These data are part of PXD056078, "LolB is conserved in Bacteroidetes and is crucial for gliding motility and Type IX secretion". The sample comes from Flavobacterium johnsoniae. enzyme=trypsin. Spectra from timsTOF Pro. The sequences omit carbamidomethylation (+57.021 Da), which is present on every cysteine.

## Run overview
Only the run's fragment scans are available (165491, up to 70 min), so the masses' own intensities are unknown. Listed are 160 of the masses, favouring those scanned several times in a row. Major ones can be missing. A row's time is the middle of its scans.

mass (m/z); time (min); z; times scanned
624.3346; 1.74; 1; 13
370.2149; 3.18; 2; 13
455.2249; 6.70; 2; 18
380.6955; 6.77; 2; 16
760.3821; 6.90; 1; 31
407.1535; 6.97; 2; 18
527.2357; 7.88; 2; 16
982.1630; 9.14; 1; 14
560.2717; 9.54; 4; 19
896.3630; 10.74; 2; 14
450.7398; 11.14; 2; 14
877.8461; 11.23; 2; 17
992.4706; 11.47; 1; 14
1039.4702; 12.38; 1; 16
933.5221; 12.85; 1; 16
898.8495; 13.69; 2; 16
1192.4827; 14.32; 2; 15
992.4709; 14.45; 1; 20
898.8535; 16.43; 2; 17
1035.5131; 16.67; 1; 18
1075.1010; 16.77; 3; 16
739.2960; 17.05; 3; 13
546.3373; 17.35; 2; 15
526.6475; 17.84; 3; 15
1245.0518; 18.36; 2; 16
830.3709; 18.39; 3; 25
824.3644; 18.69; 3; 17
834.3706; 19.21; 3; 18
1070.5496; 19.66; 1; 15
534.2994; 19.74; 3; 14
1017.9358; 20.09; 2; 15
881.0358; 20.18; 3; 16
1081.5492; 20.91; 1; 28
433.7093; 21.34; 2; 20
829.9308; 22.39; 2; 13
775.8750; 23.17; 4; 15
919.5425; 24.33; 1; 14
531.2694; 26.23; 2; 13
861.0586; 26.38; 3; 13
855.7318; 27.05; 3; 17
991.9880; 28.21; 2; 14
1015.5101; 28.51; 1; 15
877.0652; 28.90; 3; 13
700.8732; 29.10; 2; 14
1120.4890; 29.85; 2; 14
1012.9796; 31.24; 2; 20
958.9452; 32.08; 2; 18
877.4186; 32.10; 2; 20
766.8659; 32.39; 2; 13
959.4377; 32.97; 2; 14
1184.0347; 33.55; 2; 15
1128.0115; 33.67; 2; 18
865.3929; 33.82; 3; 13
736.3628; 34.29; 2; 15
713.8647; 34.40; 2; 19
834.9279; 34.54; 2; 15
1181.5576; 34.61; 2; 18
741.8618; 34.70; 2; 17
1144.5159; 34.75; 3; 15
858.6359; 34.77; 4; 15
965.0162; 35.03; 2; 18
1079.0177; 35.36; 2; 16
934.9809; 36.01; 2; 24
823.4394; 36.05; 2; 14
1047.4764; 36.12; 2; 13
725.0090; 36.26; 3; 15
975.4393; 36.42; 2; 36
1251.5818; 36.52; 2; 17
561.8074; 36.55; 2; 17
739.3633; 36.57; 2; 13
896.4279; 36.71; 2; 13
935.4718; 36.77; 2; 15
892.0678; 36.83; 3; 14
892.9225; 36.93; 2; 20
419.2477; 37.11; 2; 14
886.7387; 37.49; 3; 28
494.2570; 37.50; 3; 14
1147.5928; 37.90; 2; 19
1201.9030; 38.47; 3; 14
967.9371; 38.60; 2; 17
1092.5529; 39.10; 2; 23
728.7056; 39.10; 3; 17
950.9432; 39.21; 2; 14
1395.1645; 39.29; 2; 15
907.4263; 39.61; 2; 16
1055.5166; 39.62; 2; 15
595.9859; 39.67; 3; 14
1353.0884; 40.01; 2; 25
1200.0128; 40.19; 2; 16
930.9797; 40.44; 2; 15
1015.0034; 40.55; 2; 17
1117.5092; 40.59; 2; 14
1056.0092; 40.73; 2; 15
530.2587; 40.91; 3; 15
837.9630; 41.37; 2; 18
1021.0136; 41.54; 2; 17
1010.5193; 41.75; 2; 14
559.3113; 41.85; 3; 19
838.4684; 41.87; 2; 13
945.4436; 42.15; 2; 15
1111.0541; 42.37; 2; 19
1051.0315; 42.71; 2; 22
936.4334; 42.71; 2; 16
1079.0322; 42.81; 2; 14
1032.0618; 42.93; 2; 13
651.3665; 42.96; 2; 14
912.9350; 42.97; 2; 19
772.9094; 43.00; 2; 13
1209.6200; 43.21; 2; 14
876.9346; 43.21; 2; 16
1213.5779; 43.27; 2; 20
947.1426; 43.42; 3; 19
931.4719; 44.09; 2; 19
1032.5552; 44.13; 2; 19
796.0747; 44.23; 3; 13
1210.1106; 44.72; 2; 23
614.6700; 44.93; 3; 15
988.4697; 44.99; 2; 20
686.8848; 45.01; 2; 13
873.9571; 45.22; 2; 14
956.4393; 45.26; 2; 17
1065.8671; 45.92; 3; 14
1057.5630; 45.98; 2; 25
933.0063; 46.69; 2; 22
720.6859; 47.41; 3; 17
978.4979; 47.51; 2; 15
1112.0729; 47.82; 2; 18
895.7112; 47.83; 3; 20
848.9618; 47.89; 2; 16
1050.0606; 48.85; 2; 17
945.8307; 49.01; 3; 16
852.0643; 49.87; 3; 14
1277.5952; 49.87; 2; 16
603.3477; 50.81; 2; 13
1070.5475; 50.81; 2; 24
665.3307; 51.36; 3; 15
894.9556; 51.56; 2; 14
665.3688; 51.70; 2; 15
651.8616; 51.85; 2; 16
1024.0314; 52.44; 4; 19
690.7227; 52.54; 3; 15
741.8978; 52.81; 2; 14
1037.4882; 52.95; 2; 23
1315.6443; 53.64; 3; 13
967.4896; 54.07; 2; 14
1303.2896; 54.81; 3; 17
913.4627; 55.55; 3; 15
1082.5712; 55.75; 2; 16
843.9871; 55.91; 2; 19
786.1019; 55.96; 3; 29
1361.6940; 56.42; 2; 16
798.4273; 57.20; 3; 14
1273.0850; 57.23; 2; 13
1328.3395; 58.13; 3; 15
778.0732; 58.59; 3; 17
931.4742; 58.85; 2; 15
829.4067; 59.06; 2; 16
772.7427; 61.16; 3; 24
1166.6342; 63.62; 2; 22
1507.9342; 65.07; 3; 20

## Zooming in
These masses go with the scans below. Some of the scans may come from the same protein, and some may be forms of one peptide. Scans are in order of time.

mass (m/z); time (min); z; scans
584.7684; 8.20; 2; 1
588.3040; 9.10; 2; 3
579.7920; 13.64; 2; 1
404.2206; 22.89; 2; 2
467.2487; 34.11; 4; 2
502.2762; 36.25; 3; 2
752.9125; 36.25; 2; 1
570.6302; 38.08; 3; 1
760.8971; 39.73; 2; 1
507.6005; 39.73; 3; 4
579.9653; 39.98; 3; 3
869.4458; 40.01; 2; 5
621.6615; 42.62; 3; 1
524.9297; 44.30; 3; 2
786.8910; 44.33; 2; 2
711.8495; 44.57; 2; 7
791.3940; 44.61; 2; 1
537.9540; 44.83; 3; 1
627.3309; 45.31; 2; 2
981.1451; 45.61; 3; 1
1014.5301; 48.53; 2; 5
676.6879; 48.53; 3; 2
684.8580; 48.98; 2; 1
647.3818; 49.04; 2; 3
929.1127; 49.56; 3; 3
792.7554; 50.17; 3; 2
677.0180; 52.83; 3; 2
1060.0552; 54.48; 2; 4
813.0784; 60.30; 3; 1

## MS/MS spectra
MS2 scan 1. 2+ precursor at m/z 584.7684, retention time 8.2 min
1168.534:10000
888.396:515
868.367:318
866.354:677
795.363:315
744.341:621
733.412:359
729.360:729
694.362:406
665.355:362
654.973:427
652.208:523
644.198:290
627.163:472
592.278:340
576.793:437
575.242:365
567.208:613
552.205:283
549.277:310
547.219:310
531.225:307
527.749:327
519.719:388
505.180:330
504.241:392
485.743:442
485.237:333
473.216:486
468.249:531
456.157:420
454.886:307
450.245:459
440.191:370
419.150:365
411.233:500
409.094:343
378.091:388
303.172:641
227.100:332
Peptide candidates: unassigned

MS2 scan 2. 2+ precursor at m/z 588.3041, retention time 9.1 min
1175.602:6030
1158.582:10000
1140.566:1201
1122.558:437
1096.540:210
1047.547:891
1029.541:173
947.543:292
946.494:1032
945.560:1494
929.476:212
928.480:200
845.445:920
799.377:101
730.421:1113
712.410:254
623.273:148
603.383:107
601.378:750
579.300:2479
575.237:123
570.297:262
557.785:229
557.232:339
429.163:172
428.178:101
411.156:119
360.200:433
Peptide candidates:
1. QTTDEKLNAR (very strong)
Matched peaks:
- 360.200: y(3)
- 601.378: y(5)
- 730.421: y(6)
- 845.445: y(7)
- 946.494: y(8)
- 1047.547: y(9)
- 575.237: b(5)
- 712.410: y(6)-H2O
- 928.480: y(8)-H2O
- 929.476: y(8)-NH3
- 1029.541: y(9)-H2O
- 428.178: b(4)-H2O
- 429.163: b(4)-NH3
- 799.377: b(7)-NH3
- 579.300: parent-H2O^2
- 1175.602: parent

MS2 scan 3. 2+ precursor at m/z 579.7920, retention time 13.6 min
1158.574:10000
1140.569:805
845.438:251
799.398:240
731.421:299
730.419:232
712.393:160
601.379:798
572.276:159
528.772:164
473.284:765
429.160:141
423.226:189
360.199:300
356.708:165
Relative to scan 2, the neutral mass is about 17.02 Da lighter. Shared peaks include scan 2's y(3), y(5), y(6) and y(7).
Peptide candidates:
1. [Gln->pyro-Glu]-QTTDEKLNAR (very strong)
Matched peaks:
- 360.199: y(3)
- 473.284: y(4)
- 601.379: y(5)
- 730.419: y(6)
- 845.438: y(7)
- 423.226: y(7)^2
- 429.160: b(4)
- 356.708: y(6)-H2O^2
- 1158.574: parent

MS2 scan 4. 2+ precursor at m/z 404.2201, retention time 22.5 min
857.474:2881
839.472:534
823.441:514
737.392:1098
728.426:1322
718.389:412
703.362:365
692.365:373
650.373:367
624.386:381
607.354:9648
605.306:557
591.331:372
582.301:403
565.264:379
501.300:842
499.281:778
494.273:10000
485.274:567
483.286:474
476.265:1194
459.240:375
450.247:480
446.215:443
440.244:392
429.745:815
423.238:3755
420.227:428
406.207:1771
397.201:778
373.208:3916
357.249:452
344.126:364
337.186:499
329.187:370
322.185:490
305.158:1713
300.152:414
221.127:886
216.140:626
Peptide candidates:
1. AEIATFR (very strong)
Matched peaks:
- 322.185: y(2)
- 423.238: y(3)
- 494.273: y(4)
- 607.354: y(5)
- 305.158: y(2)-NH3
- 406.207: y(3)-NH3
- 476.265: y(4)-H2O
- 718.389: y(6)-H2O

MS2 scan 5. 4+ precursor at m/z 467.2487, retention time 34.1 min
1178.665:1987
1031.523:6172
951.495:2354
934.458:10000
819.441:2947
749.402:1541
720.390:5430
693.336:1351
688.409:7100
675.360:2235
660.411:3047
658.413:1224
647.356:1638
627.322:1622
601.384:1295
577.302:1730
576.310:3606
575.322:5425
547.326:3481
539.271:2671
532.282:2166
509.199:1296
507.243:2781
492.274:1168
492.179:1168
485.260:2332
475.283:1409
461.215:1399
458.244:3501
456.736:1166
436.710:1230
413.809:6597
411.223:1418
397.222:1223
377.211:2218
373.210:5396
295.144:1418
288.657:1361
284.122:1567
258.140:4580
Peptide candidates:
1. KEFVALFPDATATGDKR (very strong)
Matched peaks:
- 576.310: y(5)
- 288.657: y(5)^2
- 647.356: y(6)
- 819.441: y(8)
- 934.458: y(9)
- 1031.523: y(10)
- 258.140: b(2)
- 575.322: b(5)
- 688.409: b(6)
- 458.244: y(4)-NH3
- 377.211: a(3)
- 547.326: a(5)
- 660.411: a(6)

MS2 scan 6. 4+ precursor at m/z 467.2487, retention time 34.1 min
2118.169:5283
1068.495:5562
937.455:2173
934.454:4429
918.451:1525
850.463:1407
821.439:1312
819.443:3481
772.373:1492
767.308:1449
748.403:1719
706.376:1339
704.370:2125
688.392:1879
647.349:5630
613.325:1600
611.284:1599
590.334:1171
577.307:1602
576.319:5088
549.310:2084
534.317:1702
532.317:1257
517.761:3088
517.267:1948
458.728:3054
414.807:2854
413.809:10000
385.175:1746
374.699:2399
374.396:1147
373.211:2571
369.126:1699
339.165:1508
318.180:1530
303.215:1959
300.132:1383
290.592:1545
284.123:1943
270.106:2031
The same precursor as scan 5 and at about the same time. Recurring here: that scan's y(5), y(6), y(8) and y(9).
Peptide candidates:
1. KEFVALFPDATATGDKR (strong)
Matched peaks:
- 303.215: y(2)
- 576.319: y(5)
- 647.349: y(6)
- 748.403: y(7)
- 374.699: y(7)^2
- 819.443: y(8)
- 934.454: y(9)
- 688.392: b(6)
- 458.728: y(9)-H2O^2
- 284.123: internal PDA
- 318.180: internal FVA
- 385.175: internal PDAT

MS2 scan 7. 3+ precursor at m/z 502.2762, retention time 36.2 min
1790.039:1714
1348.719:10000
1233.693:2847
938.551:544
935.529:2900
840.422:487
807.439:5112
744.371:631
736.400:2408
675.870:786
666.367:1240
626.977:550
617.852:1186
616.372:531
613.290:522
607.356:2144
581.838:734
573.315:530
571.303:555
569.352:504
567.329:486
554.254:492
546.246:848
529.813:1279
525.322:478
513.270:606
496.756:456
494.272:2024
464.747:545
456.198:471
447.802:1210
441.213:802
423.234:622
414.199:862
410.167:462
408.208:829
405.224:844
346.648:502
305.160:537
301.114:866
Relative to scan 4, this peptide measures about 697.38 Da heavier. The peaks in common include scan 4's y(3), y(4) and y(5).
Peptide candidates:
1. GVDANLKAEIATFR (very strong)
Matched peaks:
- 423.234: y(3)
- 494.272: y(4)
- 607.356: y(5)
- 736.400: y(6)
- 807.439: y(7)
- 935.529: y(8)
- 581.838: y(10)^2
- 1233.693: y(11)
- 1348.719: y(12)
- 305.160: y(2)-NH3
- 405.224: y(3)-H2O
- 573.315: y(10)-NH3^2
- 301.114: internal DAN
- 414.199: internal DANL

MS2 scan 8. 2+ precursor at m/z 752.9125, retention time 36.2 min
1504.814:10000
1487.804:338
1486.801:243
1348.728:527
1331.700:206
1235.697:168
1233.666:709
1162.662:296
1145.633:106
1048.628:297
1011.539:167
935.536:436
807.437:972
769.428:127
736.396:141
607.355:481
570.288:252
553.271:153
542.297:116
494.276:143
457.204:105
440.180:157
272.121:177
The same neutral mass as scan 7, in a different charge state and at about the same time. Recurring here: scan 7's y(4), y(5), y(6), y(7), y(8) and y(12).
Peptide candidates:
1. GVDANLKAEIATFR (very strong)
Matched peaks:
- 494.276: y(4)
- 607.355: y(5)
- 736.396: y(6)
- 807.437: y(7)
- 935.536: y(8)
- 1048.628: y(9)
- 1162.662: y(10)
- 1348.728: y(12)
- 272.121: b(3)
- 457.204: b(5)
- 570.288: b(6)
- 769.428: b(8)
- 1011.539: b(10)
- 1145.633: y(10)-NH3
- 1331.700: y(12)-NH3
- 440.180: b(5)-NH3
- 553.271: b(6)-NH3
- 542.297: a(6)
- 1504.814: parent

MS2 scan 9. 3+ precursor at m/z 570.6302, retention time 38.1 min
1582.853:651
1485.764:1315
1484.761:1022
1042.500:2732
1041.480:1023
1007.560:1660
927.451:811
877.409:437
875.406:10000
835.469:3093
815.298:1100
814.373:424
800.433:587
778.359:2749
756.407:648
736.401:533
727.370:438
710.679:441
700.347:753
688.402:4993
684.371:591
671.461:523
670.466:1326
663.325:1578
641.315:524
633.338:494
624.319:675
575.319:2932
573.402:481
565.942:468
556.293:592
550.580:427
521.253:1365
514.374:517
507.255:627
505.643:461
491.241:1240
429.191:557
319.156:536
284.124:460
Compared with scan 5, this peptide measures about 156.10 Da lighter. The peaks in common include scan 5's b(5) and b(6). Moved by the same mass: scan 5's y(9) to 778.359 (y(8) here), y(10) to 875.406 (y(9) here).
Peptide candidates:
1. KEFVALFPDATATGDK (strong)
Matched peaks:
- 319.156: y(3)
- 491.241: y(5)
- 663.325: y(7)
- 778.359: y(8)
- 875.406: y(9)
- 575.319: b(5)
- 688.402: b(6)
- 835.469: b(7)
- 284.124: internal PDA

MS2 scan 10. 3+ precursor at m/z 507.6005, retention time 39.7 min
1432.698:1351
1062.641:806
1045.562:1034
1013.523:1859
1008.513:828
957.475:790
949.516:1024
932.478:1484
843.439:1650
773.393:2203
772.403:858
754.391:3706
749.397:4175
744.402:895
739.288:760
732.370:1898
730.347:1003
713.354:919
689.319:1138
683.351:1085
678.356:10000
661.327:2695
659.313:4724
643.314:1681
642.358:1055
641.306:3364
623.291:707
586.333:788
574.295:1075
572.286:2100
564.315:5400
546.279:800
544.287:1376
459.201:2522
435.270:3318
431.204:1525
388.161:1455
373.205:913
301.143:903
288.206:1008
Peptide candidates:
1. ASYHISLANEFLR (very strong)
Matched peaks:
- 288.206: y(2)
- 435.270: y(3)
- 564.315: y(4)
- 678.356: y(5)
- 749.397: y(6)
- 949.516: y(8)
- 459.201: b(4)
- 572.286: b(5)
- 659.313: b(6)
- 772.403: b(7)
- 843.439: b(8)
- 957.475: b(9)
- 661.327: y(5)-NH3
- 732.370: y(6)-NH3
- 932.478: y(8)-NH3
- 1045.562: y(9)-NH3
- 641.306: b(6)-H2O
- 754.391: b(7)-H2O
- 431.204: a(4)
- 544.287: a(5)
- 744.402: a(7)
- 388.161: internal SYH

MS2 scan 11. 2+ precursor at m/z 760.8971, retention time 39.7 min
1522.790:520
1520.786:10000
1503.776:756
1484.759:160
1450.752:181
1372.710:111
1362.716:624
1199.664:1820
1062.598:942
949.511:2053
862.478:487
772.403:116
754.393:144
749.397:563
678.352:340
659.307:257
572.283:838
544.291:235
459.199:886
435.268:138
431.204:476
Same neutral mass as scan 10, at another charge and at about the same time. Shared peaks include that scan's b(4), b(5), b(6), b(7), y(3), y(5), y(6) and y(8).
Peptide candidates:
1. ASYHISLANEFLR (very strong)
Matched peaks:
- 435.268: y(3)
- 678.352: y(5)
- 749.397: y(6)
- 862.478: y(7)
- 949.511: y(8)
- 1062.598: y(9)
- 1199.664: y(10)
- 1362.716: y(11)
- 459.199: b(4)
- 572.283: b(5)
- 659.307: b(6)
- 772.403: b(7)
- 754.393: b(7)-H2O
- 431.204: a(4)
- 544.291: a(5)
- 1520.786: parent

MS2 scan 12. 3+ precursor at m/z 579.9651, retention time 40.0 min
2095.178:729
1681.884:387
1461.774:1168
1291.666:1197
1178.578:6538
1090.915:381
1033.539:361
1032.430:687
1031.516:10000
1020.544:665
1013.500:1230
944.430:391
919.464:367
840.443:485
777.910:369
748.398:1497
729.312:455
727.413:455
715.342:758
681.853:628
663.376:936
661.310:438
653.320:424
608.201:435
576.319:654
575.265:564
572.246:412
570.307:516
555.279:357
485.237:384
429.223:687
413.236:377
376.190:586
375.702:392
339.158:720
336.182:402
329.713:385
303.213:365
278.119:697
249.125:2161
Relative to scan 6, this peptide measures about 128.09 Da lighter. Shared peaks include that scan's y(2), y(5) and y(7).
Peptide candidates:
1. EFVALFPDATATGDKR (very strong)
Matched peaks:
- 303.213: y(2)
- 576.319: y(5)
- 748.398: y(7)
- 1031.516: y(10)
- 1178.578: y(11)
- 1291.666: y(12)
- 681.853: y(13)^2
- 1461.774: y(14)
- 376.190: b(3)
- 919.464: b(8)
- 1013.500: y(10)-H2O
- 249.125: a(2)

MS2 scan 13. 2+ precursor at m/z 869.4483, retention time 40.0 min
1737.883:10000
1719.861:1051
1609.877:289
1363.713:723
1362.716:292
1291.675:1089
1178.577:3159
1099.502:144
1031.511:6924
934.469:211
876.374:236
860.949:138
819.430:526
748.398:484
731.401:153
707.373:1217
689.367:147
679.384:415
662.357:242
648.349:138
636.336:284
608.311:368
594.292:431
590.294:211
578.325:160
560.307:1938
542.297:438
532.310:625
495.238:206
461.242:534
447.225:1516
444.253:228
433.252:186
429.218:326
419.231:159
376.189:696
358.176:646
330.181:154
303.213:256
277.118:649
Same neutral mass as scan 12, in a different charge state and at about the same time. The peaks in common include scan 12's b(3), y(2), y(7), y(10), y(11) and y(12).
Peptide candidates:
1. EFVALFPDATATGDKR (very strong)
Matched peaks:
- 303.213: y(2)
- 748.398: y(7)
- 819.430: y(8)
- 934.469: y(9)
- 1031.511: y(10)
- 1178.577: y(11)
- 1291.675: y(12)
- 1362.716: y(13)
- 731.401: y(14)^2
- 277.118: b(2)
- 376.189: b(3)
- 447.225: b(4)
- 560.307: b(5)
- 707.373: b(6)
- 358.176: b(3)-H2O
- 429.218: b(4)-H2O
- 542.297: b(5)-H2O
- 689.367: b(6)-H2O
- 419.231: a(4)
- 532.310: a(5)
- 679.384: a(6)
- 1737.883: parent

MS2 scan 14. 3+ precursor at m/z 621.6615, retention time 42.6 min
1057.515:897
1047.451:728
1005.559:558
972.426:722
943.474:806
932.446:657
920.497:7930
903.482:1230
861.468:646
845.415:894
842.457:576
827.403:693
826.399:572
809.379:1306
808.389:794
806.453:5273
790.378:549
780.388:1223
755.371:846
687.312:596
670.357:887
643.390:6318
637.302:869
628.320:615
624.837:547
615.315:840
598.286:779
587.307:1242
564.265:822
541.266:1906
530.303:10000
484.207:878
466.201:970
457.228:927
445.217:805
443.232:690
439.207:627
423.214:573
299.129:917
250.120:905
Peptide candidates:
1. GASTANIGTAVNYINQIR (strong)
Matched peaks:
- 530.303: y(4)
- 643.390: y(5)
- 806.453: y(6)
- 920.497: y(7)
- 624.837: y(11)^2
- 903.482: y(17)^2
- 615.315: b(7)
- 943.474: b(11)
- 1057.515: b(12)
- 484.207: b(6)-H2O
- 598.286: b(7)-NH3
- 755.371: b(9)-H2O
- 826.399: b(10)-H2O
- 827.403: b(10)-NH3

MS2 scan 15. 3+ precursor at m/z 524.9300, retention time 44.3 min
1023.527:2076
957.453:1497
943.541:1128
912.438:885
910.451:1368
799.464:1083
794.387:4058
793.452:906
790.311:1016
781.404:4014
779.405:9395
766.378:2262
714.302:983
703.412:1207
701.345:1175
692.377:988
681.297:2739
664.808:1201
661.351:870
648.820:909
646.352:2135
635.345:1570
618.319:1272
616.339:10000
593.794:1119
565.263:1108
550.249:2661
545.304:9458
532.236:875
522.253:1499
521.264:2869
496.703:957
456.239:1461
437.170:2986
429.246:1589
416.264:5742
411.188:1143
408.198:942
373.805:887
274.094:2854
Peptide candidates:
1. ISDAYLMYAEAAVR (very strong)
Matched peaks:
- 416.264: y(4)
- 545.304: y(5)
- 616.339: y(6)
- 779.405: y(7)
- 910.451: y(8)
- 1023.527: y(9)
- 593.794: y(10)^2
- 550.249: b(5)
- 794.387: b(7)
- 957.453: b(8)
- 532.236: b(5)-H2O
- 522.253: a(5)
- 766.378: a(7)
- 408.198: internal YLM
- 437.170: internal SDAY

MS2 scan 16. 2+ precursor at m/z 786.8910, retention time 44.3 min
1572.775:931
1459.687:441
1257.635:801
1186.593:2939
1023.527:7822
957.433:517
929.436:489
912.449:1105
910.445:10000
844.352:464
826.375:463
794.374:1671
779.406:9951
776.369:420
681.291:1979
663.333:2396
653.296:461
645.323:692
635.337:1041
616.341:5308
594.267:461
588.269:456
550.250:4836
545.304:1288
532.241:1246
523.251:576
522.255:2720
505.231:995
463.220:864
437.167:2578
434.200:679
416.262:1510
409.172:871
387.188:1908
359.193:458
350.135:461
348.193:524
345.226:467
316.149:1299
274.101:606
Same neutral mass as scan 15, at another charge and at about the same time. Recurring here: scan 15's b(7), b(8), y(4), y(5), y(6), y(7), y(8) and y(9).
Peptide candidates:
1. ISDAYLMYAEAAVR (very strong)
Matched peaks:
- 345.226: y(3)
- 416.262: y(4)
- 545.304: y(5)
- 616.341: y(6)
- 779.406: y(7)
- 910.445: y(8)
- 1023.527: y(9)
- 1186.593: y(10)
- 1257.635: y(11)
- 1459.687: y(13)
- 316.149: b(3)
- 387.188: b(4)
- 550.250: b(5)
- 663.333: b(6)
- 794.374: b(7)
- 957.433: b(8)
- 532.241: b(5)-H2O
- 645.323: b(6)-H2O
- 776.369: b(7)-H2O
- 359.193: a(4)
- 522.255: a(5)
- 635.337: a(6)
- 1572.775: parent
- 274.101: internal SDA
- 348.193: internal AYL
- 350.135: internal DAY
- 437.167: internal SDAY
- 463.220: internal DAYL

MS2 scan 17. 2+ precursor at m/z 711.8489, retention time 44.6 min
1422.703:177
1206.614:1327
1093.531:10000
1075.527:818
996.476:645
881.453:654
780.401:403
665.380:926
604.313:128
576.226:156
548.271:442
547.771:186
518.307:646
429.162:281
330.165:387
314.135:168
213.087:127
Peptide candidates:
1. TDIPDTDFPVFR (very strong)
Matched peaks:
- 518.307: y(4)
- 665.380: y(5)
- 780.401: y(6)
- 881.453: y(7)
- 996.476: y(8)
- 1093.531: y(9)
- 1206.614: y(10)
- 330.165: b(3)
- 1075.527: y(9)-H2O
- 213.087: internal PD
- 314.135: internal PDT
- 429.162: internal PDTD
- 576.226: internal PDTDF

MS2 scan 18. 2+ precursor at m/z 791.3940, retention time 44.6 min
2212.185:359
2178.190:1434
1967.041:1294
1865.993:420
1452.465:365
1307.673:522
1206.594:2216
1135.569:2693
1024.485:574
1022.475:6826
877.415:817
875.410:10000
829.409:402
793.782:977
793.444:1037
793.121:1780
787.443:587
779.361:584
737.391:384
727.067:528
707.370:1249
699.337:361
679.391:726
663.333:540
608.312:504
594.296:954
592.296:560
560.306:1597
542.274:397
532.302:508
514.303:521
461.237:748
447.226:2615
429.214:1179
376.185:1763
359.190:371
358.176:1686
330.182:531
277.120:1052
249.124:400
Relative to scan 9, the neutral mass is about 128.10 Da lighter. Shared peaks include that scan's y(7) and y(9). Shifted by that mass: scan 9's b(5) to 447.226 (b(4) here), b(6) to 560.306 (b(5) here), b(7) to 707.370 (b(6) here).
Peptide candidates:
1. EFVALFPDATATGDK (very strong)
Matched peaks:
- 592.296: y(6)
- 663.333: y(7)
- 875.410: y(9)
- 1022.475: y(10)
- 1135.569: y(11)
- 1206.594: y(12)
- 277.120: b(2)
- 376.185: b(3)
- 447.226: b(4)
- 560.306: b(5)
- 707.370: b(6)
- 358.176: b(3)-H2O
- 429.214: b(4)-H2O
- 249.124: a(2)

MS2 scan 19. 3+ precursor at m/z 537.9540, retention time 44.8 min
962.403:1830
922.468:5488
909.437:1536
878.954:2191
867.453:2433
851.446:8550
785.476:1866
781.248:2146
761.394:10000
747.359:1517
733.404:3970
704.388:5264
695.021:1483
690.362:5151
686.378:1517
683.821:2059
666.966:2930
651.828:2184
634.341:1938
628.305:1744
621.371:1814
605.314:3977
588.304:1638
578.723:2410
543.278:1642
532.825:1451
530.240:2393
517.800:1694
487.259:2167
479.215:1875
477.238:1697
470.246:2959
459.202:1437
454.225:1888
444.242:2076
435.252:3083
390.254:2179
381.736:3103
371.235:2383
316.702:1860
Peptide candidates:
1. SRAEVFAFVESELK (strong)
Matched peaks:
- 605.314: y(5)
- 704.388: y(6)
- 851.446: y(7)
- 543.278: b(5)
- 690.362: b(6)
- 761.394: b(7)
- 371.235: y(3)-H2O
- 686.378: y(6)-H2O
- 733.404: a(7)

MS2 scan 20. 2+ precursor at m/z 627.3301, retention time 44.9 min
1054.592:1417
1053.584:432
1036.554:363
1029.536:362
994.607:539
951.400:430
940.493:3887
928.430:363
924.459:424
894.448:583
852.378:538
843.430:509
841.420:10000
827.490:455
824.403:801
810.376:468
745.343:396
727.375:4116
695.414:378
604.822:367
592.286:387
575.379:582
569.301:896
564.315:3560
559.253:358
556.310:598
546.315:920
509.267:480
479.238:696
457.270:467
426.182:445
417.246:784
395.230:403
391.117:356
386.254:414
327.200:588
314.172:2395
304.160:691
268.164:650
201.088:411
Peptide candidates:
1. EAIVNYFLER (very strong)
Matched peaks:
- 304.160: y(2)
- 417.246: y(3)
- 564.315: y(4)
- 727.375: y(5)
- 841.420: y(6)
- 940.493: y(7)
- 1053.584: y(8)
- 201.088: b(2)
- 314.172: b(3)
- 824.403: y(6)-NH3
- 1036.554: y(8)-NH3
- 395.230: b(4)-H2O
- 509.267: b(5)-H2O

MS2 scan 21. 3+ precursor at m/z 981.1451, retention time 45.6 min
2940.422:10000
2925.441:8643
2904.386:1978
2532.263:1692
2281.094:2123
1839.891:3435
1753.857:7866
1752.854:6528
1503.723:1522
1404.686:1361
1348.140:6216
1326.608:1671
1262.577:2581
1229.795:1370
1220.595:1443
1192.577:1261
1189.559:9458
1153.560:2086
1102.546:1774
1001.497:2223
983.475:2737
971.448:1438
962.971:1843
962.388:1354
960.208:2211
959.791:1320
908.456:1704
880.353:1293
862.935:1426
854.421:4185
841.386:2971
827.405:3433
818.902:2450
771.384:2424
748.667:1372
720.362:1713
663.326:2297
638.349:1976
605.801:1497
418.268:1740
Peptide candidates:
1. RGTFYTDGQALDITNVSTFTDGYAVTK (strong)
Matched peaks:
- 418.268: y(4)
- 638.349: y(6)
- 854.421: y(8)
- 1001.497: y(9)
- 1102.546: y(10)
- 1189.559: y(11)
- 1503.723: y(14)
- 841.386: b(7)
- 605.801: b(11)^2
- 827.405: b(15)^2
- 1752.854: b(16)
- 1839.891: b(17)
- 1262.577: b(23)^2
- 983.475: y(9)-H2O
- 1192.577: b(11)-H2O
- 1753.857: b(16)+i

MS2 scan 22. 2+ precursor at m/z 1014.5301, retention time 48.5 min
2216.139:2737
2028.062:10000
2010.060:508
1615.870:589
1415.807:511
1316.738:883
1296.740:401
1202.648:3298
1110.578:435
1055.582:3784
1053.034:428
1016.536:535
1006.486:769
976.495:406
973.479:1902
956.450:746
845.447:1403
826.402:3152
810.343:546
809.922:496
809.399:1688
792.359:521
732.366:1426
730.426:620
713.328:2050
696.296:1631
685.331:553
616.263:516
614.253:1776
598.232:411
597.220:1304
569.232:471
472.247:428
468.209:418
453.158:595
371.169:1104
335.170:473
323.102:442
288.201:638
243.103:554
Peptide candidates:
1. NGAQNEVIFPIISDGNAIR (strong)
Matched peaks:
- 288.201: y(2)
- 732.366: y(7)
- 845.447: y(8)
- 1055.582: y(10)
- 1202.648: y(11)
- 371.169: b(4)
- 614.253: b(6)
- 713.328: b(7)
- 826.402: b(8)
- 973.479: b(9)
- 597.220: b(6)-NH3
- 696.296: b(7)-NH3
- 956.450: b(9)-NH3
- 685.331: a(7)
- 2028.062: parent

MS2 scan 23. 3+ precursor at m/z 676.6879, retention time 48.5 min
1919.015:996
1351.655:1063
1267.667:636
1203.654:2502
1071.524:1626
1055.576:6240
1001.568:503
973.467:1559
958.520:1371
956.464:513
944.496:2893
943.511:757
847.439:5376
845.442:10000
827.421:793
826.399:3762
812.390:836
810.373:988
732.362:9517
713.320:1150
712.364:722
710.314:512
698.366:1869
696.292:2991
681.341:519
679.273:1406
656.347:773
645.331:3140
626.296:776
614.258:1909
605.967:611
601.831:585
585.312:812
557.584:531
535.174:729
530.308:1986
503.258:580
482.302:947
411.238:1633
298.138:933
The same neutral mass as scan 22, at another charge and at about the same time. Recurring here: scan 22's b(6), b(7), b(8), b(9), y(7), y(8) and y(10).
Peptide candidates:
1. NGAQNEVIFPIISDGNAIR (very strong)
Matched peaks:
- 530.308: y(5)
- 645.331: y(6)
- 732.362: y(7)
- 845.442: y(8)
- 958.520: y(9)
- 1055.576: y(10)
- 601.831: y(11)^2
- 614.258: b(6)
- 713.320: b(7)
- 826.399: b(8)
- 973.467: b(9)
- 827.421: y(8)-H2O
- 696.292: b(7)-NH3
- 956.464: b(9)-NH3

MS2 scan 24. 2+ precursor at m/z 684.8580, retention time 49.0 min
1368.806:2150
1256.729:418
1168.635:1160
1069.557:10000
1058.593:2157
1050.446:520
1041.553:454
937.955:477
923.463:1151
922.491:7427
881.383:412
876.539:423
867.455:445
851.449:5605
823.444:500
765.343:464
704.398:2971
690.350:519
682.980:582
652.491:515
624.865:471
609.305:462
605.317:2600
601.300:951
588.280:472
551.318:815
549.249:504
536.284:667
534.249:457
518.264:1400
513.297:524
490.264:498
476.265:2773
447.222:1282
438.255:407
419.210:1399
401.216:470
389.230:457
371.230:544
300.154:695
Compared with scan 19, the neutral mass is about 243.14 Da lighter. The peaks in common include that scan's y(5) and y(7). Shifted by that mass: scan 19's b(6) to 447.222 (b(4) here), b(7) to 518.264 (b(5) here).
Peptide candidates:
1. AEVFAFVESELK (very strong)
Matched peaks:
- 476.265: y(4)
- 605.317: y(5)
- 851.449: y(7)
- 922.491: y(8)
- 1069.557: y(9)
- 1168.635: y(10)
- 300.154: b(3)
- 447.222: b(4)
- 518.264: b(5)
- 371.230: y(3)-H2O
- 588.280: y(5)-NH3
- 490.264: a(5)

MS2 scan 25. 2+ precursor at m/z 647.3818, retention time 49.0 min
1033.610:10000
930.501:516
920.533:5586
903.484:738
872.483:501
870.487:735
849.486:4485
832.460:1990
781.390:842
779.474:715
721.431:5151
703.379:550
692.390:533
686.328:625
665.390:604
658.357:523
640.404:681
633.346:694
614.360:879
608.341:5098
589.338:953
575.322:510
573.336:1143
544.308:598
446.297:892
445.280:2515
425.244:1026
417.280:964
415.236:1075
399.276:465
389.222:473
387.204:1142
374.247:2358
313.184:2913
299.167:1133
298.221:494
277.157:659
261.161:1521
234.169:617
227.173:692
Peptide candidates:
1. FLLAQIYLNAK (very strong)
Matched peaks:
- 608.341: y(5)
- 721.431: y(6)
- 425.244: y(7)^2
- 920.533: y(8)
- 1033.610: y(9)
- 261.161: b(2)
- 374.247: b(3)
- 445.280: b(4)
- 573.336: b(5)
- 849.486: b(7)
- 903.484: y(8)-NH3
- 832.460: b(7)-NH3
- 277.157: internal IY

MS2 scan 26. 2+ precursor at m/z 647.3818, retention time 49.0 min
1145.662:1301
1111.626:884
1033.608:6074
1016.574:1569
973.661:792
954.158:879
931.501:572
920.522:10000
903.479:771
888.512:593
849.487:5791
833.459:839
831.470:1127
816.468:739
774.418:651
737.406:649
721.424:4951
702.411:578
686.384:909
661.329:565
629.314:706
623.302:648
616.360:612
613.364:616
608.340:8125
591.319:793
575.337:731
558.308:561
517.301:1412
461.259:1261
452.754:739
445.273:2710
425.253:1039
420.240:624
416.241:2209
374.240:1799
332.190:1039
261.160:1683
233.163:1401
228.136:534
Same precursor as scan 25 and at about the same time. Shared peaks include that scan's b(3), b(4), b(7), y(5), y(6), y(7)^2, y(8) and y(9).
Peptide candidates:
1. FLLAQIYLNAK (very strong)
Matched peaks:
- 332.190: y(3)
- 608.340: y(5)
- 721.424: y(6)
- 425.253: y(7)^2
- 920.522: y(8)
- 1033.608: y(9)
- 517.301: y(9)^2
- 261.160: b(2)
- 374.240: b(3)
- 445.273: b(4)
- 849.487: b(7)
- 591.319: y(5)-NH3
- 903.479: y(8)-NH3
- 1016.574: y(9)-NH3
- 831.470: b(7)-H2O
- 233.163: a(2)
- 228.136: internal LN

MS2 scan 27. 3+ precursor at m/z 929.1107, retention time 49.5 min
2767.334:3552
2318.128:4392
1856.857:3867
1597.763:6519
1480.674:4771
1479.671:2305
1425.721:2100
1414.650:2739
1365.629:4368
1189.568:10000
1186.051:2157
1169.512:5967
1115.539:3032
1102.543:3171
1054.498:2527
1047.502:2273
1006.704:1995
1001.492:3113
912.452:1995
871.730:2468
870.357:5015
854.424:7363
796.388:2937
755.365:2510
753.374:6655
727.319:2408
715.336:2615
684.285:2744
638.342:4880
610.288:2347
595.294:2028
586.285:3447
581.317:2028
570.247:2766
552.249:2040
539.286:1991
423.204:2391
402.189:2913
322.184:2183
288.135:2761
Relative to scan 21, the neutral mass is about 156.10 Da lighter. Recurring here: scan 21's y(6), y(8), y(9), y(10) and y(11).
Peptide candidates:
1. GTFYTDGQALDITNVSTFTDGYAVTK (strong)
Matched peaks:
- 638.342: y(6)
- 753.374: y(7)
- 854.424: y(8)
- 1001.492: y(9)
- 1102.543: y(10)
- 1189.568: y(11)
- 595.294: y(11)^2
- 570.247: b(5)
- 870.357: b(8)
- 1054.498: b(10)
- 1169.512: b(11)
- 586.285: y(11)-H2O^2
- 288.135: b(3)-H2O
- 552.249: b(5)-H2O
- 1365.629: b(13)-H2O
- 1479.671: b(14)-H2O
- 1480.674: b(14)-NH3

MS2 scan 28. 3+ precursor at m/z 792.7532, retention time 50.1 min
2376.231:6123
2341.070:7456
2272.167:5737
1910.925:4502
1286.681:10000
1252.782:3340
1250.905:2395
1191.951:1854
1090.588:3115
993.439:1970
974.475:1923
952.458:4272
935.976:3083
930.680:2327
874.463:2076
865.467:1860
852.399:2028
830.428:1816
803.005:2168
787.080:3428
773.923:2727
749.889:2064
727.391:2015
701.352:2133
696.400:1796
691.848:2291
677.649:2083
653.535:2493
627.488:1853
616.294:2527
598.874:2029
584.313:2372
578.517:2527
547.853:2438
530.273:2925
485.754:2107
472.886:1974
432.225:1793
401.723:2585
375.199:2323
Peptide candidates:
1. TRAEASTISAANLNLDFILAER (weak)
Matched peaks:
- 375.199: y(3)
- 1090.588: y(9)
- 773.923: y(14)^2
- 616.294: b(6)
- 830.428: b(8)
- 530.273: b(11)^2
- 1286.681: b(13)
- 485.754: b(10)-H2O^2
- 691.848: b(14)-H2O^2
- 935.976: b(18)-H2O^2
- 787.080: parent-NH3^3

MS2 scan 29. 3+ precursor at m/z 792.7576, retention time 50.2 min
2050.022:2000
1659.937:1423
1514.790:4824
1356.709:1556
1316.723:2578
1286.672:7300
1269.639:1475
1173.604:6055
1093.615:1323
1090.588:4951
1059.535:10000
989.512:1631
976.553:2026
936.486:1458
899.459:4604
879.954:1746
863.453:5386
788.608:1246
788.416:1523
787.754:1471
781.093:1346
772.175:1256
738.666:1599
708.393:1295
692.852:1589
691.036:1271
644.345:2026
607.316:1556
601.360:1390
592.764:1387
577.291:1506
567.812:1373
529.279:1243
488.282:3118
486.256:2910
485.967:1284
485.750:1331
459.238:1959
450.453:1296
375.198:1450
Peptide candidates:
1. TRAEASTISAANLNLDFILAER (very strong)
Matched peaks:
- 375.198: y(3)
- 488.282: y(4)
- 601.360: y(5)
- 863.453: y(7)
- 976.553: y(8)
- 1090.588: y(9)
- 1659.937: y(15)
- 529.279: b(5)
- 459.238: b(9)^2
- 1059.535: b(11)
- 1173.604: b(12)
- 1286.672: b(13)
- 899.459: b(9)-H2O
- 485.750: b(10)-H2O^2
- 1269.639: b(13)-NH3
- 879.954: b(17)-NH3^2
- 936.486: b(18)-NH3^2

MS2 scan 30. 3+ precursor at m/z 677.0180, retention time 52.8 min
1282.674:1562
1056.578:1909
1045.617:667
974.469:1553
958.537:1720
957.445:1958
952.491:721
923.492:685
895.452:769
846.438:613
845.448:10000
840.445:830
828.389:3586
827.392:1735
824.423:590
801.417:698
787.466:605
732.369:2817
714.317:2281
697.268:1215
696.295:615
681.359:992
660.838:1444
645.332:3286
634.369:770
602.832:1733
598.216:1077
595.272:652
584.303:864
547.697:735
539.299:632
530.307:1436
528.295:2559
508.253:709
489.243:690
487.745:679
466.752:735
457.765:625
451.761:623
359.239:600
Compared with scan 22, this peptide measures about 0.99 Da heavier. Recurring here: that scan's y(7) and y(8). Shifted by that mass: scan 22's b(7) to 714.317, b(8) to 827.392, b(9) to 974.469.
Peptide candidates:
1. N[Deamidated]GAQNEVIFPIISDGNAIR (moderate)
2. NGAQN[Deamidated]EVIFPIISDGNAIR (very weak)
3. NGAQ[Deamidated]NEVIFPIISDGNAIR (very weak)
Matched peaks for the first candidate:
- 359.239: y(3)
- 530.307: y(5)
- 645.332: y(6)
- 732.369: y(7)
- 845.448: y(8)
- 958.537: y(9)
- 528.295: y(10)^2
- 714.317: b(7)
- 827.392: b(8)
- 974.469: b(9)
- 598.216: b(6)-NH3
- 696.295: b(7)-H2O
- 697.268: b(7)-NH3
- 957.445: b(9)-NH3

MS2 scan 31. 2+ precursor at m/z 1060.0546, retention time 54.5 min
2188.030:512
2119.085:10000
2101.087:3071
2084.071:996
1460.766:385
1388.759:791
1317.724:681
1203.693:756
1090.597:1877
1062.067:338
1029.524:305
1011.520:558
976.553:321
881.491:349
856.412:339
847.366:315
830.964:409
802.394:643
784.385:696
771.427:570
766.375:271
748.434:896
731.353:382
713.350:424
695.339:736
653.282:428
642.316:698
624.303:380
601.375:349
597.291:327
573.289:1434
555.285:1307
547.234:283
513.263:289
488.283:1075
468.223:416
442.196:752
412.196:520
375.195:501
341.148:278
Against scan 29, this peptide measures about 257.16 Da lighter. Shared peaks include scan 29's y(3), y(4), y(5), y(8) and y(9). Shifted by that mass: that scan's b(11) to 802.394 (b(9) here), b(13) to 1029.524 (b(11) here).
Peptide candidates:
1. AEASTISAANLNLDFILAER (very strong)
Matched peaks:
- 375.195: y(3)
- 488.283: y(4)
- 601.375: y(5)
- 748.434: y(6)
- 976.553: y(8)
- 1090.597: y(9)
- 1203.693: y(10)
- 1317.724: y(11)
- 1388.759: y(12)
- 573.289: b(6)
- 731.353: b(8)
- 802.394: b(9)
- 1029.524: b(11)
- 341.148: b(4)-H2O
- 442.196: b(5)-H2O
- 555.285: b(6)-H2O
- 642.316: b(7)-H2O
- 713.350: b(8)-H2O
- 784.385: b(9)-H2O
- 1011.520: b(11)-H2O

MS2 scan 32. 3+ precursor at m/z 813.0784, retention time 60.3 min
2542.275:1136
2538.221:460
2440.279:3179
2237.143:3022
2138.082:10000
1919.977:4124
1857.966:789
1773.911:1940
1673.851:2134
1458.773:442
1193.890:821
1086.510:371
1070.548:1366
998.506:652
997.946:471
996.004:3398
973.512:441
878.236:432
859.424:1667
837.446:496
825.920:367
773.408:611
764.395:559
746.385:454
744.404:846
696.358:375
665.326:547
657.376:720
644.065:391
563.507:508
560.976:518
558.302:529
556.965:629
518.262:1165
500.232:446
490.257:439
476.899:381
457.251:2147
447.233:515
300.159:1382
Compared with scan 24, the neutral mass is about 1068.51 Da heavier. Recurring here: scan 24's b(3) and b(5). Moved by the same mass: that scan's y(5) to 1673.851 (y(15) here), y(7) to 1919.977 (y(17) here), y(9) to 2138.082 (y(19) here), y(10) to 2237.143 (y(20) here).
Peptide candidates:
1. AEVFAFVESELKDLDSSLPNAR (strong)
Matched peaks:
- 457.251: y(4)
- 657.376: y(6)
- 744.404: y(7)
- 859.424: y(8)
- 1673.851: y(15)
- 1919.977: y(17)
- 996.004: y(18)^2
- 2138.082: y(19)
- 2237.143: y(20)
- 300.159: b(3)
- 518.262: b(5)
- 665.326: b(6)
- 764.395: b(7)
- 746.385: b(7)-H2O

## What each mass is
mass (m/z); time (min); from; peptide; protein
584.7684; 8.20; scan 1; not assigned; -
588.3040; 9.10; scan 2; QTTDEKLNAR; RagB/SusD domain protein (A5FK32)
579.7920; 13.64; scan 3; [Gln->pyro-Glu]-QTTDEKLNAR; RagB/SusD domain protein (A5FK32)
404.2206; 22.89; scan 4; AEIATFR; RagB/SusD domain protein (A5FK32)
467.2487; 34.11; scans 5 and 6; KEFVALFPDATATGDKR; RagB/SusD domain protein (A5FK32)
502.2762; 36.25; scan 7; GVDANLKAEIATFR; RagB/SusD domain protein (A5FK32)
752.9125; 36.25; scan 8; GVDANLKAEIATFR; RagB/SusD domain protein (A5FK32)
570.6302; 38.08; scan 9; KEFVALFPDATATGDK; RagB/SusD domain protein (A5FK32)
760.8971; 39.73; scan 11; ASYHISLANEFLR; RagB/SusD domain protein (A5FK32)
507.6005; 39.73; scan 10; ASYHISLANEFLR; RagB/SusD domain protein (A5FK32)
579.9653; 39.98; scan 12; EFVALFPDATATGDKR; RagB/SusD domain protein (A5FK32)
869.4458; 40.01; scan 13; EFVALFPDATATGDKR; RagB/SusD domain protein (A5FK32)
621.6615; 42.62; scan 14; GASTANIGTAVNYINQIR; RagB/SusD domain protein (A5FK32)
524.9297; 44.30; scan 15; ISDAYLMYAEAAVR; RagB/SusD domain protein (A5FK32)
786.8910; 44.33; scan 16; ISDAYLMYAEAAVR; RagB/SusD domain protein (A5FK32)
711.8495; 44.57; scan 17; TDIPDTDFPVFR; RagB/SusD domain protein (A5FK32)
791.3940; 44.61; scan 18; EFVALFPDATATGDK; RagB/SusD domain protein (A5FK32)
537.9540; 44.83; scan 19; SRAEVFAFVESELK; RagB/SusD domain protein (A5FK32)
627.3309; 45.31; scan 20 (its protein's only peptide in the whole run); EAIVNYFLER; Uncharacterized protein (A0A1M5RX22) (rests on one peptide)
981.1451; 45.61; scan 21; RGTFYTDGQALDITNVSTFTDGYAVTK; RagB/SusD domain protein (A5FK32)
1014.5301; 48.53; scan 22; NGAQNEVIFPIISDGNAIR; RagB/SusD domain protein (A5FK32)
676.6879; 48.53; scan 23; NGAQNEVIFPIISDGNAIR; RagB/SusD domain protein (A5FK32)
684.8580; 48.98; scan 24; AEVFAFVESELK; RagB/SusD domain protein (A5FK32)
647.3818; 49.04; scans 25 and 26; FLLAQIYLNAK; RagB/SusD domain protein (A5FK32)
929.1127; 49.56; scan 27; GTFYTDGQALDITNVSTFTDGYAVTK; RagB/SusD domain protein (A5FK32)
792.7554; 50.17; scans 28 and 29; TRAEASTISAANLNLDFILAER; RagB/SusD domain protein (A5FK32)
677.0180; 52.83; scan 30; N[Deamidated]GAQNEVIFPIISDGNAIR (site uncertain); RagB/SusD domain protein (A5FK32)
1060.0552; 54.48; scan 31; AEASTISAANLNLDFILAER; RagB/SusD domain protein (A5FK32)
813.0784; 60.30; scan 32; AEVFAFVESELKDLDSSLPNAR; RagB/SusD domain protein (A5FK32)

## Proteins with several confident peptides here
- Scans 2, 3, 4, 5, 6, 7, 8, 9, 10, 11, 12, 13, 14, 15, 16, 17, 18, 19, 21, 22, 23, 24, 25, 26, 27, 29, 30, 31 and 32: 20 peptides of RagB/SusD domain protein (Fjoh_1406, A5FK32). These scans cover residues 131-167, 206-229, 243-253, 294-312, 348-390 and 404-469 of its 534 residues. Scan 28 may belong here too.